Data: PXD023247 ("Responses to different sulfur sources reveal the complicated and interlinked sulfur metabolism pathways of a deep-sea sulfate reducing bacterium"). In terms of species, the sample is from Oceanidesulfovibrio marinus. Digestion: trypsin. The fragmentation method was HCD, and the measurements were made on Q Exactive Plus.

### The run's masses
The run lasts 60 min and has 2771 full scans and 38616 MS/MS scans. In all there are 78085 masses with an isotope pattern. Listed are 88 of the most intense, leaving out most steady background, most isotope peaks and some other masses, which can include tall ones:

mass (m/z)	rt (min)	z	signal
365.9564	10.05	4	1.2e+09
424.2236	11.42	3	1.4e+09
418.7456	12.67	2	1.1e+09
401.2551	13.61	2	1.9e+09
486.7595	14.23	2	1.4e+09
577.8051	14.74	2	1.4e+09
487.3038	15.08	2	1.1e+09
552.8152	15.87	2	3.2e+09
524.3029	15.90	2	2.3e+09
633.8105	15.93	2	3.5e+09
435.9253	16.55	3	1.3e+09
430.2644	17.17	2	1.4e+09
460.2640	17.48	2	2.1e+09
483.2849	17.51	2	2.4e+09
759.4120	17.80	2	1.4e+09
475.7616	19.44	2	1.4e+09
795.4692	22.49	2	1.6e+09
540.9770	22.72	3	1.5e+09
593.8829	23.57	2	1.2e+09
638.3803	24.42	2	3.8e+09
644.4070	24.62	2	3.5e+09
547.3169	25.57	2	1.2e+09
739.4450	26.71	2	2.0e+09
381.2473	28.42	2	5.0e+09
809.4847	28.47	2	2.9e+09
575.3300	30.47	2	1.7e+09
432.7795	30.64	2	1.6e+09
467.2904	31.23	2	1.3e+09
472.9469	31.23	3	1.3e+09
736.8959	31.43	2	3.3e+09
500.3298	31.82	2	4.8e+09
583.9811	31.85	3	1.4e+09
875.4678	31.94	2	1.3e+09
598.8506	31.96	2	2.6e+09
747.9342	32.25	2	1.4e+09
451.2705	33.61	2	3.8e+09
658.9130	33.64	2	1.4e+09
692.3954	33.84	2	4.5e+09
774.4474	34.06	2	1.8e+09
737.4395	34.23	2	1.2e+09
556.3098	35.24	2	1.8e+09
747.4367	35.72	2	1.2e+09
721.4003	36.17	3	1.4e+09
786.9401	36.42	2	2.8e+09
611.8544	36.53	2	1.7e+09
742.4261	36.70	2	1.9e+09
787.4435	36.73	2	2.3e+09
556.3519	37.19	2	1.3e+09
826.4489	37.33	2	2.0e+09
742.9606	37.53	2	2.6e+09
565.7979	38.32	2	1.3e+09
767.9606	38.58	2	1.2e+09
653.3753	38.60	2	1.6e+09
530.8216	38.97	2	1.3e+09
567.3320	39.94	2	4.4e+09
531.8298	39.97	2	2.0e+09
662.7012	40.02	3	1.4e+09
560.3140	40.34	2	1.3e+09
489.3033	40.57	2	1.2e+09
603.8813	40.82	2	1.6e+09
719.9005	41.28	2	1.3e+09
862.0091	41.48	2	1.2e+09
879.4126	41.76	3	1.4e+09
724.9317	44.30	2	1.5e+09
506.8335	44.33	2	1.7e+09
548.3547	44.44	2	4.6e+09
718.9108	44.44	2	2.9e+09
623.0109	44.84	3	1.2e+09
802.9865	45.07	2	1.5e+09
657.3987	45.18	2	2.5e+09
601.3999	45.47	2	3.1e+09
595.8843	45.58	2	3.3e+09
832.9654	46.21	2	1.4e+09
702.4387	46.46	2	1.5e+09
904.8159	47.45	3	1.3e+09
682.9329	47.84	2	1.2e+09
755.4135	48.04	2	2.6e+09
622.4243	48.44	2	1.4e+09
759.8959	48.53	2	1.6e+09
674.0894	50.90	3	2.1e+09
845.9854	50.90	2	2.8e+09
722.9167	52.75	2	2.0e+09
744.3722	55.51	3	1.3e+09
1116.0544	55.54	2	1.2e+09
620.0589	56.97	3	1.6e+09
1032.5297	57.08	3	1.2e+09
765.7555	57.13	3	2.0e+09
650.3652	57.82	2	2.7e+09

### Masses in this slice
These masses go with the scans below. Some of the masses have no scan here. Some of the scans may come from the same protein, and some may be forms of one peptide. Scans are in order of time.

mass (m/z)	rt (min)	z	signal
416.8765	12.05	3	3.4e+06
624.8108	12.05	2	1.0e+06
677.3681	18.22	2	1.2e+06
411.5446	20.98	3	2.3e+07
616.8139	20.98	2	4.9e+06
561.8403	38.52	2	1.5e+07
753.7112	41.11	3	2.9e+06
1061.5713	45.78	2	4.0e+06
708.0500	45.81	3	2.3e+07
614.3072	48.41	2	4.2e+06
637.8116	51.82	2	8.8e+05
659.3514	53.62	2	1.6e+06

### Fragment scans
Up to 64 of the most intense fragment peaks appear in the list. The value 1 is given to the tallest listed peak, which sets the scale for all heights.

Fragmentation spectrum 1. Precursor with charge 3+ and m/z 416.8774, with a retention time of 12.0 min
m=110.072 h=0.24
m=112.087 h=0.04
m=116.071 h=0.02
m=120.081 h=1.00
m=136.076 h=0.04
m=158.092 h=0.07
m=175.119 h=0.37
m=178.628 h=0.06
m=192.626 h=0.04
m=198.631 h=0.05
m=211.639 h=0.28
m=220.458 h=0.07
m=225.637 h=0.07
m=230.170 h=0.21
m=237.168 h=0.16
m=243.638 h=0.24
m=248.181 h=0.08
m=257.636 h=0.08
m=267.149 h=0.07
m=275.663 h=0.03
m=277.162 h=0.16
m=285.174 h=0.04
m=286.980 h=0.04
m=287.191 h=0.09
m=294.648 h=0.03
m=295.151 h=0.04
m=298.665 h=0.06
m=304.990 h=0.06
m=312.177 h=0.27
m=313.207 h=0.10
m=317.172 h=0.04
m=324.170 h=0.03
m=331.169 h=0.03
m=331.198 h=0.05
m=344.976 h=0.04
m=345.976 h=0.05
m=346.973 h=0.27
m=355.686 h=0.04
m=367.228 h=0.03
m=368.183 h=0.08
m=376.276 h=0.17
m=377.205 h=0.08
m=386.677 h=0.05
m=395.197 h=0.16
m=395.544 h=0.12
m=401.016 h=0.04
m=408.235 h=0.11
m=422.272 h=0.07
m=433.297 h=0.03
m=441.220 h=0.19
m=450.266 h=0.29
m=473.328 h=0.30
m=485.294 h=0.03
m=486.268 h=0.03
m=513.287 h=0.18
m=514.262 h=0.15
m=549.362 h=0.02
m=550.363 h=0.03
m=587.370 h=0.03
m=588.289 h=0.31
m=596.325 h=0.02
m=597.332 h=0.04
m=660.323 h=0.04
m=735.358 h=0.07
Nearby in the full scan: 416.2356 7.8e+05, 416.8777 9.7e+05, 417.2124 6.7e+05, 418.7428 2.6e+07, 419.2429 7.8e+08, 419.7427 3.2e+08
Peak identities: 120.081 Imm-F; 175.119 y1; 588.289 y4; 450.266 b2-CH4SO; 312.177 y2; 110.072 Imm-H; 230.170 cleaved tag; 441.220 y3; 514.262 b2; 395.544 precursor-CH4SO 3+; 368.183 y5 2+; 257.636 b2 2+; 377.205 b1; 735.358 y5; 158.092 y1-NH3; 597.332 b3-CH4SO; 295.151 y2-NH3; 112.087 Imm-R-NH3; 486.268 a2; 331.169 b3 2+; 294.648 y4 2+
Potential peptides:
1. (tmt)-M(ox)HFFEHR (prob. 99%)
Source protein: Diaminopimelate decarboxylase (lysA, A0ABX6NBZ9)

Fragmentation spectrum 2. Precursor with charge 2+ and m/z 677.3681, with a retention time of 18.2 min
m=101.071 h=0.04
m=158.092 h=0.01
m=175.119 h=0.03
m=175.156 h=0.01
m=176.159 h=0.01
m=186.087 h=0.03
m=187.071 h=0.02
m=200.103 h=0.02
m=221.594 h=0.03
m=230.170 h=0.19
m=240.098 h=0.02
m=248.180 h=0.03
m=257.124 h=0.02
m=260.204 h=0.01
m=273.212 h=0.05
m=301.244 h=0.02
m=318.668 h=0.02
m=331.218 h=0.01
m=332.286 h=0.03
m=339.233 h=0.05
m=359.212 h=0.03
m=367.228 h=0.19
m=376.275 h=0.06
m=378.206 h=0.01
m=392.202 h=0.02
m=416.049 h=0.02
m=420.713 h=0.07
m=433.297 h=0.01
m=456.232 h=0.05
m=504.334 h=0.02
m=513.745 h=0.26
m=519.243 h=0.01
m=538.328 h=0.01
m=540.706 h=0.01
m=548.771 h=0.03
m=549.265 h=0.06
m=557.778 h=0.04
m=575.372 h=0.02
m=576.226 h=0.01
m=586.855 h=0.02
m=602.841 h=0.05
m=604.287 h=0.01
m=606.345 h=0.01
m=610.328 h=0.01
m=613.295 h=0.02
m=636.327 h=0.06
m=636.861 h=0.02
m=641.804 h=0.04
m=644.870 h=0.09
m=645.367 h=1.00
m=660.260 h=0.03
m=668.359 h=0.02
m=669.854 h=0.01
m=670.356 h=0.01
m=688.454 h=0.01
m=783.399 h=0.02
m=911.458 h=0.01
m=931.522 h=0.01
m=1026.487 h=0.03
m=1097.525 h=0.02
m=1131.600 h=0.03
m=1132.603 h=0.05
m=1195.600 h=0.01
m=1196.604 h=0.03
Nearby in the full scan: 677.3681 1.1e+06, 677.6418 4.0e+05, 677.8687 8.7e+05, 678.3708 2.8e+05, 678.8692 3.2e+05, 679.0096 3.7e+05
Peak identities: 645.367 precursor-CH4SO 2+; 230.170 cleaved tag; 376.275 y1; 101.071 Imm-Q; 359.212 b1; 504.334 y2; 575.372 y3; 668.359 precursor-H2O 2+; 688.454 y4; 519.243 b2; 331.218 a1; 931.522 y6-CH4SO
Potential peptides:
1. (tmt)-EC(cam)M(ox)LAQK(tmt) (prob. 90%)
Source protein: asparagine synthase (glutamine-hydrolyzing) (DQK91_14100, A0A6P1ZE60)

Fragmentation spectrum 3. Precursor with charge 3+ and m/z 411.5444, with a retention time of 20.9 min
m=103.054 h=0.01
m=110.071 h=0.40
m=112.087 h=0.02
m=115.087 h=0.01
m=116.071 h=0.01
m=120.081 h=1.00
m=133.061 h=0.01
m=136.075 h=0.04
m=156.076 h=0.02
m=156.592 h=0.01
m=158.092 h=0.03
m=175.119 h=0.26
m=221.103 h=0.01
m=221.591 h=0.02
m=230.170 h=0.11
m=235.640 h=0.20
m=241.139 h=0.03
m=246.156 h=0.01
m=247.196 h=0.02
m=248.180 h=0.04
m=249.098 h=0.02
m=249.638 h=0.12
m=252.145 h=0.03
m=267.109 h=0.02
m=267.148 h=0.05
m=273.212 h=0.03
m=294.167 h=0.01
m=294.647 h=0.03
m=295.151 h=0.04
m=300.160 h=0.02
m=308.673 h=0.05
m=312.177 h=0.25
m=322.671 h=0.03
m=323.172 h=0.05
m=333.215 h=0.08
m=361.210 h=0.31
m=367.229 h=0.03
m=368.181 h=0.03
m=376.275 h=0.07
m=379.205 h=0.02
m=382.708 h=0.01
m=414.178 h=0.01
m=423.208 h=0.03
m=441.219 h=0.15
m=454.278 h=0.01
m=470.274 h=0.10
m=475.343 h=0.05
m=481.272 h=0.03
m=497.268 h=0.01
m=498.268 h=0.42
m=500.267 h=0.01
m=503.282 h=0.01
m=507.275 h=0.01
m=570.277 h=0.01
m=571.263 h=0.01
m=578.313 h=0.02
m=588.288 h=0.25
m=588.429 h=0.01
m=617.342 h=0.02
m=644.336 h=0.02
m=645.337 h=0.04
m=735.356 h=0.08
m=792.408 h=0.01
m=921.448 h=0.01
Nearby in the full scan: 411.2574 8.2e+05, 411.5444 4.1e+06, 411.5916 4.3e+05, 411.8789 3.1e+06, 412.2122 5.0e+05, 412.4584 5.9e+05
Relative to scan 1, this peptide measures about 16.00 Da lighter. The peaks in common include that scan's y1, y2, y3, y4, y4 2+, y5 and y5 2+. Shifted by that mass, divided by the ion's charge: that scan's b1 to 361.210, b2 to 498.268, b2 2+ to 249.638, b3 2+ to 323.172.
Peak identities: 120.081 Imm-F; 498.268 b2; 110.071 Imm-H; 361.210 b1; 175.119 y1; 312.177 y2; 588.288 y4; 441.219 y3; 249.638 b2 2+; 230.170 cleaved tag; 470.274 a2; 333.215 a1; 735.356 y5; 323.172 b3 2+; 645.337 b3; 295.151 y2-NH3; 158.092 y1-NH3; 368.181 y5 2+; 423.208 y3-H2O; 294.647 y4 2+; 249.098 int(EH-H2O); 112.087 Imm-R-NH3; 267.109 int(EH); 617.342 a3; 294.167 y2-H2O; 571.263 y4-NH3; 921.448 b5; 156.592 y2 2+; 414.178 int(FEH); 570.277 y4-H2O; 792.408 b4
Potential peptides:
1. (tmt)-MHFFEHR (prob. 99%)
Source protein: Diaminopimelate decarboxylase (lysA, A0ABX6NBZ9)

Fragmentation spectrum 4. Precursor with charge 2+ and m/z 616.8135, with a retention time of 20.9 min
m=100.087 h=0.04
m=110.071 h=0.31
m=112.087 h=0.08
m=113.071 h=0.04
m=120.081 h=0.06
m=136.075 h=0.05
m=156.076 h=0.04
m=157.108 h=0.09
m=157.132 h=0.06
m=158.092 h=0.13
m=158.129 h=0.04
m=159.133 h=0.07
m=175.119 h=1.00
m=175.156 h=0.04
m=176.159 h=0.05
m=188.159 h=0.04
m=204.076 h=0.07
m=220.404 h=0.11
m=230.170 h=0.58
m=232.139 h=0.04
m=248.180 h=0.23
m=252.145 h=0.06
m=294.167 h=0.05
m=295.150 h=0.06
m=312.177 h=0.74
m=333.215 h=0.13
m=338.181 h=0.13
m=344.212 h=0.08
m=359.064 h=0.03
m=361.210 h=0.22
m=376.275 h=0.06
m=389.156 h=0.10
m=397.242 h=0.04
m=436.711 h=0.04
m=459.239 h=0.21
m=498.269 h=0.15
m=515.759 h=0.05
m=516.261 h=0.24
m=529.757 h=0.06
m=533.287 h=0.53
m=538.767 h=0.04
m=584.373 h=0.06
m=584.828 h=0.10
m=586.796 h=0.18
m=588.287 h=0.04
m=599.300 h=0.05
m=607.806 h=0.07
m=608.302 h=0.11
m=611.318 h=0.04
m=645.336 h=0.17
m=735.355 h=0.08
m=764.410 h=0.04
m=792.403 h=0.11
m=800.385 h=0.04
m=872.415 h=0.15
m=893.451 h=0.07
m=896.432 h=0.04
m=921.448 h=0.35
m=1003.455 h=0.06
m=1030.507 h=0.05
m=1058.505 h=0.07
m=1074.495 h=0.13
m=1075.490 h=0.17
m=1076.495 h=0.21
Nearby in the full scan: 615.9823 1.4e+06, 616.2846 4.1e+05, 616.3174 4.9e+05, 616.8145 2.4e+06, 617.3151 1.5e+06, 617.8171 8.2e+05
The same neutral mass as scan 3, in a different charge state and at about the same time. Shared peaks include scan 3's b2, b3, b4, b5, y1, y2, y4 and y5.
Peak identities: 175.119 y1; 312.177 y2; 230.170 cleaved tag; 921.448 b5; 110.071 Imm-H; 361.210 b1; 645.336 b3; 498.269 b2; 872.415 y6; 333.215 a1; 158.092 y1-NH3; 792.403 b4; 608.302 precursor-NH3 2+; 157.108 y1-H2O; 112.087 Imm-R-NH3; 735.355 y5; 607.806 precursor-H2O 2+; 1058.505 b6; 893.451 a5; 120.081 Imm-F; 295.150 y2-NH3; 529.757 b6 2+; 1030.507 a6; 294.167 y2-H2O; 764.410 a4; 588.287 y4; 436.711 y6 2+
Potential peptides:
1. (tmt)-MHFFEHR (prob. 99%)
Source protein: Diaminopimelate decarboxylase (lysA, A0ABX6NBZ9)

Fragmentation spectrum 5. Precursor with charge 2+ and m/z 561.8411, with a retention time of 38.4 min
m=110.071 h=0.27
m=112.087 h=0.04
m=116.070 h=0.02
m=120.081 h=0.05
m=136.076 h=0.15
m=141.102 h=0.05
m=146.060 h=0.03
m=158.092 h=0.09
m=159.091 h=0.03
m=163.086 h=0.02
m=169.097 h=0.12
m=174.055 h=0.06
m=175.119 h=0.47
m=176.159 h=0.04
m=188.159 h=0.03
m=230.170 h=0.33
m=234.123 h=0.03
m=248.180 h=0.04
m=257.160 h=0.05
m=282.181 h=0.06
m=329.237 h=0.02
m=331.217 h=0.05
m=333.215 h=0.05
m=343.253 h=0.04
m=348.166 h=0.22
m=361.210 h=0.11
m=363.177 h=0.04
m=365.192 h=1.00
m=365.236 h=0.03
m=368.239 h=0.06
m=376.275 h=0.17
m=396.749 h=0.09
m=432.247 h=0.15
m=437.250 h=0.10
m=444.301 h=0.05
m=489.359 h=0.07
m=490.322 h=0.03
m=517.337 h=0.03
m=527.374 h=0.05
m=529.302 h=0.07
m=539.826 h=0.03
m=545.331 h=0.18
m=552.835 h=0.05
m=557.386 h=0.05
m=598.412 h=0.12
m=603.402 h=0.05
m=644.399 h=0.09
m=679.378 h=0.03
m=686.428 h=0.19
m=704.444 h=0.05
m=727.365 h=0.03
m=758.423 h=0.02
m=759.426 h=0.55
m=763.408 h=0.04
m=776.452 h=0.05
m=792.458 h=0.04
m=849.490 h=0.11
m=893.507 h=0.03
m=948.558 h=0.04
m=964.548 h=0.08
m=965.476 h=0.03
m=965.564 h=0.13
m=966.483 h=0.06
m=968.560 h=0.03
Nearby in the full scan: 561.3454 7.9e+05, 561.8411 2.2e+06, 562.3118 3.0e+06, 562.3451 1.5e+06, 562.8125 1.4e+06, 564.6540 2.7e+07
Peak identities: 175.119 y1; 230.170 cleaved tag; 686.428 b4; 136.076 Imm-Y; 849.490 b5; 437.250 y3; 158.092 y1-NH3; 557.386 b3; 331.217 b1; 552.835 precursor-H2O 2+; 444.301 b2; 257.160 y2-NH3; 948.558 b6; 112.087 Imm-R-NH3; 792.458 y6; 679.378 y5
Potential peptides:
1. (tmt)-TLLEYVR (prob. 98%)
Source protein: asparagine synthase (glutamine-hydrolyzing) (DQK91_14100, A0A6P1ZE60)

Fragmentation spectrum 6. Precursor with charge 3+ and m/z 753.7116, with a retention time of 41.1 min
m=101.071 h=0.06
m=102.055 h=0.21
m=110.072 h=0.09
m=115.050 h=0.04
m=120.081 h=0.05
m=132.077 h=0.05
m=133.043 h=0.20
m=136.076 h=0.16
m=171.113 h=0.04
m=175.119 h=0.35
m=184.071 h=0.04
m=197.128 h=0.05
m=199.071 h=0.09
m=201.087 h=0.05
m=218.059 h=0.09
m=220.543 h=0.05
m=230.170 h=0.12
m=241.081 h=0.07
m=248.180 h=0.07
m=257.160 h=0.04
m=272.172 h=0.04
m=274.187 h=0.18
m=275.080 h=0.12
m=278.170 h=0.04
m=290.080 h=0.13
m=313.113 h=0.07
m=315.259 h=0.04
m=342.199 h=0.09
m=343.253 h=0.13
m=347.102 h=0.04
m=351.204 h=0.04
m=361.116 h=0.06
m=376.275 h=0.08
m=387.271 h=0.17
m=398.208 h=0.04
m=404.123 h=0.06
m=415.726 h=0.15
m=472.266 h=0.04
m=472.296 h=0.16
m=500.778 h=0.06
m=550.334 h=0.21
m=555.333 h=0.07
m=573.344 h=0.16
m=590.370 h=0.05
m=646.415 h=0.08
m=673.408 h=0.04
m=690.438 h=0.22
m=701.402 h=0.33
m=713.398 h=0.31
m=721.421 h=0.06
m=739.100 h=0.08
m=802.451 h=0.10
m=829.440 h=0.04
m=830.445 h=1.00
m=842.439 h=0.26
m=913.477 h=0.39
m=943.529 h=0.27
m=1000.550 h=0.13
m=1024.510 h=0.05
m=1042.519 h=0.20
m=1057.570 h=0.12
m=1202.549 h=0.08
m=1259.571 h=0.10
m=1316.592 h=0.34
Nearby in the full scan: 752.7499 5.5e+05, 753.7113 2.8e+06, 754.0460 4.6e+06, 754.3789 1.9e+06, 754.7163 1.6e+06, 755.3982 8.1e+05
Peak identities: 830.445 b5; 913.477 y7; 175.119 y1; 1316.592 y11; 701.402 b4; 713.398 y5; 943.529 b6; 842.439 y6; 550.334 y4; 102.055 Imm-E; 1042.519 y8; 133.043 Imm-C(cam); 274.187 y2; 387.271 y3; 573.344 b3; 472.296 b2; 136.076 Imm-Y; 290.080 int(C(cam)E); 1000.550 b7; 343.253 b1; 230.170 cleaved tag; 1057.570 b8; 275.080 int(GGC(cam)); 802.451 a5; 1259.571 y10; 218.059 int(GC(cam)); 1202.549 y9; 555.333 b3-H2O; 361.116 int(C(cam)EA); 101.071 Imm-Q; 404.123 int(GGC(cam)E); 201.087 int(EA); 1024.510 y8-H2O; 171.113 int(IG); 347.102 int(GC(cam)E); 115.050 int(GG); 257.160 y2-NH3; 315.259 a1; 673.408 a4
Potential peptides:
1. (tmt)-IETQEIGGC(cam)EAEYYIVR (prob. 99%)
Source protein: CarD family transcriptional regulator (E8L03_04595, A0ABX6NCC9)

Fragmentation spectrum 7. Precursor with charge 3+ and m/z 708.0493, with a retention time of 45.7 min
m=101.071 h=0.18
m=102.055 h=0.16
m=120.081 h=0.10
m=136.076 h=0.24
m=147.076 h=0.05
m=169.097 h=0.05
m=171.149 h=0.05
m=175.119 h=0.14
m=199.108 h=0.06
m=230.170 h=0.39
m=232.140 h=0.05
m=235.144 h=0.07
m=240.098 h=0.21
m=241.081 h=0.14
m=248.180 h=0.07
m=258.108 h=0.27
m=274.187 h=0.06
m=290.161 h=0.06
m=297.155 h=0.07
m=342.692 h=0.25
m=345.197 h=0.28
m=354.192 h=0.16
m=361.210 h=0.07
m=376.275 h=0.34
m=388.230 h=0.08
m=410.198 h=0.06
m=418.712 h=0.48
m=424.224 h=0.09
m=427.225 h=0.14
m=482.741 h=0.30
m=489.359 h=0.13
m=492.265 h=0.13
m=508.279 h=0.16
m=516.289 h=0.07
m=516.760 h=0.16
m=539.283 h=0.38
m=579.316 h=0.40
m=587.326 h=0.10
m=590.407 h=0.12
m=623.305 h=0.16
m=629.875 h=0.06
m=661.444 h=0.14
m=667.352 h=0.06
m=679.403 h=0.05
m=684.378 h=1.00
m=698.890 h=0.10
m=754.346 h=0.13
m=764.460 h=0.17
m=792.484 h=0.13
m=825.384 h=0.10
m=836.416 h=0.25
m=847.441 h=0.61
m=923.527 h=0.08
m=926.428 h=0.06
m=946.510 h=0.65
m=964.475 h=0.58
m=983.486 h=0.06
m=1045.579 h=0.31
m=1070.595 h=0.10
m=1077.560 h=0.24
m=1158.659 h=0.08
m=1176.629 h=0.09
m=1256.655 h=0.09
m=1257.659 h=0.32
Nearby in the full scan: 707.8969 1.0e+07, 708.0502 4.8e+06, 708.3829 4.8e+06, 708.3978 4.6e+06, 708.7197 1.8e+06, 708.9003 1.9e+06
Peak identities: 684.378 y7; 946.510 y9; 847.441 y8; 964.475 b6; 579.316 b3; 230.170 cleaved tag; 1045.579 y10; 258.108 int(QE); 342.692 y7 2+; 836.416 b5; 136.076 Imm-Y; 1077.560 b7; 240.098 int(QE-H2O); 101.071 Imm-Q; 508.279 b2; 102.055 Imm-E; 175.119 y1; 120.081 Imm-F; 587.326 y6; 1176.629 b8; 424.224 y8 2+; 1158.659 y11; 388.230 y4; 361.210 b1; 297.155 int(PAQ); 516.289 y5; 667.352 y7-NH3; 232.140 y2; 169.097 int(PA)
Potential peptides:
1. (tmt)-MFAQEQLVVYPAQGVGR (prob. 99%)
Source protein: CarD family transcriptional regulator (E8L03_04595, A0ABX6NCC9)
Apparently also in the isolation window: (tmt)-DFMMATLK(tmt), 2+, precursor 707.90. Ions: 376.275 y1; 489.359 y2; 492.265 b2; 590.407 y3; 623.305 b3; 661.444 y4; 754.346 b4; 792.484 y5; 825.384 b5; 923.527 y6; 926.428 b6; 1070.595 y7

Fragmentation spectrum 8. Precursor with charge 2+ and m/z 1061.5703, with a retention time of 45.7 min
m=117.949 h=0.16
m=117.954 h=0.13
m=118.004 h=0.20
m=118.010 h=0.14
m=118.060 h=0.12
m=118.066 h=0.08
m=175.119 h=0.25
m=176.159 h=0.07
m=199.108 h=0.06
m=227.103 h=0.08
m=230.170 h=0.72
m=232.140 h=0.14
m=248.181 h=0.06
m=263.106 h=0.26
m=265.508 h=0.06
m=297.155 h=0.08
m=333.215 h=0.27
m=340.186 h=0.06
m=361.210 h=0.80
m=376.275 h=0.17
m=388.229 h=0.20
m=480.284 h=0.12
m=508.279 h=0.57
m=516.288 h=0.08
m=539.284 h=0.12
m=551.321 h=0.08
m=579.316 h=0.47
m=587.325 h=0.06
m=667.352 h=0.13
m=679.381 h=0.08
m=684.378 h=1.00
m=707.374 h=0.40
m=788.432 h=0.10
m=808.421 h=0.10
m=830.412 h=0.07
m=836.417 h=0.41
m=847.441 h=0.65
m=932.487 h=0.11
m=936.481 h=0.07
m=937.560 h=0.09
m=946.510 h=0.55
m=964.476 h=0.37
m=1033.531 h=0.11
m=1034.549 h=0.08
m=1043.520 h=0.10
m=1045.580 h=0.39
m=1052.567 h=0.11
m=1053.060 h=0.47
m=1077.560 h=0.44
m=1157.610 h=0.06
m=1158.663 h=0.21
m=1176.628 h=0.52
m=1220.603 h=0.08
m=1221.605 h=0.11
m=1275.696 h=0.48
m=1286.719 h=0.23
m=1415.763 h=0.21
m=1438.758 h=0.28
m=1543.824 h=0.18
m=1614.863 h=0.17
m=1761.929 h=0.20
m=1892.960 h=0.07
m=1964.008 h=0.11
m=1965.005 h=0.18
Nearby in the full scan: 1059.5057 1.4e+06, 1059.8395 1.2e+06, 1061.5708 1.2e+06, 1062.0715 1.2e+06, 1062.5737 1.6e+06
The same neutral mass as scan 7, in a different charge state and at about the same time. Shared peaks include that scan's y4, y5, y6, y7, y8, y9, y10 and y11.
Peak identities: 684.378 y7; 361.210 b1; 230.170 cleaved tag; 847.441 y8; 508.279 b2; 946.510 y9; 1176.628 b8; 1275.696 b9; 1053.060 precursor-NH3 2+; 579.316 b3; 1077.560 b7; 836.417 b5; 707.374 b4; 1045.580 y10; 964.476 b6; 1438.758 b10; 333.215 a1; 175.119 y1; 1286.719 y12; 1158.663 y11; 1415.763 y13; 388.229 y4; 1761.929 y16; 1543.824 y14; 1614.863 y15; 232.140 y2; 667.352 y7-NH3; 480.284 a2; 1052.567 precursor-H2O 2+; 808.421 a5; 679.381 a4; 516.288 y5; 297.155 int(PAQ); 551.321 a3; 830.412 y8-NH3; 936.481 a6; 587.325 y6
Potential peptides:
1. (tmt)-MFAQEQLVVYPAQGVGR (prob. 99%)
Source protein: CarD family transcriptional regulator (E8L03_04595, A0ABX6NCC9)

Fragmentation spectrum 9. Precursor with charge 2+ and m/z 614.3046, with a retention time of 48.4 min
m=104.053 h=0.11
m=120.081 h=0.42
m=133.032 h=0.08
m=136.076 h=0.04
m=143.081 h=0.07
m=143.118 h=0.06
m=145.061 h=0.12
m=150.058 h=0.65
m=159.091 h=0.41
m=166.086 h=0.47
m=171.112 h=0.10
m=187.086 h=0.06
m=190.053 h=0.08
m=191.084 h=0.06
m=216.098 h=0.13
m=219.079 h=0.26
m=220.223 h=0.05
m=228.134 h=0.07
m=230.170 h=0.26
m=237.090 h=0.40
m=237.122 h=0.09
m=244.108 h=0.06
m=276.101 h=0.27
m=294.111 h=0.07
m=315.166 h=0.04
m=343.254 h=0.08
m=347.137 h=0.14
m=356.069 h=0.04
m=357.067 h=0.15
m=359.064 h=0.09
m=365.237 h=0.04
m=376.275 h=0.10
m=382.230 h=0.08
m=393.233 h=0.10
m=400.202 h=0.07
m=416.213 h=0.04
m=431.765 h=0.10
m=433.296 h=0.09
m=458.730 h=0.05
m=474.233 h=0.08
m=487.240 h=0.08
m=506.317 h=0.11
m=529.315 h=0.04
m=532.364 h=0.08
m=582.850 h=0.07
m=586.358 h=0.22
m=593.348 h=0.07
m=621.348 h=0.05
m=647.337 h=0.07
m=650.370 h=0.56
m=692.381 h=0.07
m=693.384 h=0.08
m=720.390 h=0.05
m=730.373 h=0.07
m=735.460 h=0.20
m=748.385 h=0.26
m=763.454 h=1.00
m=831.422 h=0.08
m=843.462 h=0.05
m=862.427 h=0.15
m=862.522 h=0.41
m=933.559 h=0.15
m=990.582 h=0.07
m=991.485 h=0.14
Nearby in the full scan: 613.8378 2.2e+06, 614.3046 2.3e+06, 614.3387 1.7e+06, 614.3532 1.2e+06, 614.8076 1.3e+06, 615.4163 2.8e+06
Peak identities: 166.086 y1; 120.081 Imm-F; 159.091 Imm-W; 230.170 cleaved tag; 748.385 b5; 991.485 b7; 237.122 y2; 343.254 b1; 730.373 b5-H2O; 647.337 b4; 720.390 a5
Potential peptides:
1. (tmt)-IC(cam)SGTWGAF (prob. 99%)
Source protein: asparagine synthase (glutamine-hydrolyzing) (DQK91_14100, A0A6P1ZE60)

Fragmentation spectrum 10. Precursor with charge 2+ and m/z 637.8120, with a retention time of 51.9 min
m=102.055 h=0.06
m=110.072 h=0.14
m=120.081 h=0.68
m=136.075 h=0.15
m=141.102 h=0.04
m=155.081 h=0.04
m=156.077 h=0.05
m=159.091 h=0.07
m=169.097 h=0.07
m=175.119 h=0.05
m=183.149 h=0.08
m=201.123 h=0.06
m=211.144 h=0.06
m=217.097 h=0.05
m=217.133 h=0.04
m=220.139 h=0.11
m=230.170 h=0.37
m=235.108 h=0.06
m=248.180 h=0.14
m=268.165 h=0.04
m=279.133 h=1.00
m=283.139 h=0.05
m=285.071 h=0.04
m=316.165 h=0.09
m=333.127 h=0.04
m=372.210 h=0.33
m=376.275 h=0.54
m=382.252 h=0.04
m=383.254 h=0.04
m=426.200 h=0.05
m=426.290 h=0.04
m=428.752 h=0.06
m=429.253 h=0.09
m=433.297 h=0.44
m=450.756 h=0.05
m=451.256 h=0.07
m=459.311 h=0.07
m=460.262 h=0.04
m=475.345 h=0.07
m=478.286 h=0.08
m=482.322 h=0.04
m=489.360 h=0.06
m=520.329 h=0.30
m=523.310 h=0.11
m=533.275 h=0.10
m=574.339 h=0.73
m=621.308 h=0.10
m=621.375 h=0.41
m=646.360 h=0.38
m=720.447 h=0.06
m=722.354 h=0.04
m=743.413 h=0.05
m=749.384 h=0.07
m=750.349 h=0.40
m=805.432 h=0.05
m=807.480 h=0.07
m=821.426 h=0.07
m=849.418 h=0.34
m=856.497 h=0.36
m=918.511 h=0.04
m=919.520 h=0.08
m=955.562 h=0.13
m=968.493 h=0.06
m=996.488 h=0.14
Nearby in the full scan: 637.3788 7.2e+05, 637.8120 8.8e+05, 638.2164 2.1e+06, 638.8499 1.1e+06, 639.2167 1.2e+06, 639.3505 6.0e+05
Peak identities: 279.133 y2; 120.081 Imm-F; 750.349 b4; 230.170 cleaved tag; 849.418 b5; 136.075 Imm-Y; 996.488 b6; 621.308 b3; 821.426 a5; 102.055 Imm-E; 968.493 a6; 426.200 y3; 722.354 a4
Potential peptides:
1. (tmt)-DFEEVFPY (prob. 90%)
Source protein: asparagine synthase (glutamine-hydrolyzing) (DQK91_14100, A0A6P1ZE60)

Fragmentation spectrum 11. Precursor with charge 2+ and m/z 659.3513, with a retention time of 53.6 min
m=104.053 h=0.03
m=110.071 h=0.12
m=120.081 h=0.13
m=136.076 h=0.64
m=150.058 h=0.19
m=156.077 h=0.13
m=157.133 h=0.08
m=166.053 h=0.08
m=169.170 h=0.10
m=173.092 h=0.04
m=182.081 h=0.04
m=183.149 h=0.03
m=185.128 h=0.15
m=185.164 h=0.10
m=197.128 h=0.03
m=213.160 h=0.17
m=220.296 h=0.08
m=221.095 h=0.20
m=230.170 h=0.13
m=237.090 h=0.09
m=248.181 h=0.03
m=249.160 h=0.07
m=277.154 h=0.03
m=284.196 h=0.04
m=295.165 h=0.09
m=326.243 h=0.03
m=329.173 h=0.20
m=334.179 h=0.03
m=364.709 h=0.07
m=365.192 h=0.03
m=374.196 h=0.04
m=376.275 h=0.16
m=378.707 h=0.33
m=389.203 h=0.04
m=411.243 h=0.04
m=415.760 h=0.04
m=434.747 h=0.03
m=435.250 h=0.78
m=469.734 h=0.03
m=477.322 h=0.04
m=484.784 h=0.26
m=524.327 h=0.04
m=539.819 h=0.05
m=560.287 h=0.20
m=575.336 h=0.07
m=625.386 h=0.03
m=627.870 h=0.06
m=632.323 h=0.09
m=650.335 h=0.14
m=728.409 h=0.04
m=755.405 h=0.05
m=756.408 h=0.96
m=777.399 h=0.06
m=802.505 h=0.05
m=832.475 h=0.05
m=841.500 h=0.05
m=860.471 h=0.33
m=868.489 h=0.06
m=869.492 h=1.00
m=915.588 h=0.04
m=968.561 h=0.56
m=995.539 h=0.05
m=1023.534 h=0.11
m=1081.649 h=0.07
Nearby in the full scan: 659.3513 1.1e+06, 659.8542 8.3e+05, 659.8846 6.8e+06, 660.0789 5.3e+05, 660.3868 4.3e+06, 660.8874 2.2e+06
Peak identities: 136.076 Imm-Y; 860.471 b6; 650.335 b4; 120.081 Imm-F; 230.170 cleaved tag; 1023.534 b7; 632.323 b4-H2O; 295.165 y2; 832.475 a6; 995.539 a7; 182.081 y1; 277.154 y2-H2O
Potential peptides:
1. (tmt)-EFGSPLYIY (prob. 75%)
2. something unlisted (prob. 25%)
Source protein: Diaminopimelate decarboxylase (lysA, A0ABX6NBZ9), if the peptide is right

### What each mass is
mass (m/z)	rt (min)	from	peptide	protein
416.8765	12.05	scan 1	(tmt)-M(ox)HFFEHR	lysA
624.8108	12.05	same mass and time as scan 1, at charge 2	(tmt)-M(ox)HFFEHR	lysA
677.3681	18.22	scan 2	(tmt)-EC(cam)M(ox)LAQK(tmt)	asparagine synthase (glutamine-hydrolyzing) (A0A6P1ZE60)
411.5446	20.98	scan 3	(tmt)-MHFFEHR	lysA
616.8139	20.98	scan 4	(tmt)-MHFFEHR	lysA
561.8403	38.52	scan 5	(tmt)-TLLEYVR	asparagine synthase (glutamine-hydrolyzing) (A0A6P1ZE60)
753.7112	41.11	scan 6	(tmt)-IETQEIGGC(cam)EAEYYIVR	CarD family transcriptional regulator (A0ABX6NCC9)
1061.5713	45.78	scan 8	(tmt)-MFAQEQLVVYPAQGVGR	CarD family transcriptional regulator (A0ABX6NCC9)
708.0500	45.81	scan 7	(tmt)-MFAQEQLVVYPAQGVGR	CarD family transcriptional regulator (A0ABX6NCC9)
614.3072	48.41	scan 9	(tmt)-IC(cam)SGTWGAF	asparagine synthase (glutamine-hydrolyzing) (A0A6P1ZE60)
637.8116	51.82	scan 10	(tmt)-DFEEVFPY	asparagine synthase (glutamine-hydrolyzing) (A0A6P1ZE60)
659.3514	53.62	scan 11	(tmt)-EFGSPLYIY (uncertain)	lysA, if the peptide is right

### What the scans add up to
- Scans 2, 5, 9 and 10: 4 peptides of asparagine synthase (glutamine-hydrolyzing) (DQK91_14100, A0A6P1ZE60). These scans cover residues 40-48, 191-197, 291-297 and 424-431 of its 595 residues.
- Scans 6, 7 and 8: 2 peptides of CarD family transcriptional regulator (E8L03_04595, A0ABX6NCC9). These scans cover residues 1-17 and 21-37 of its 170 residues.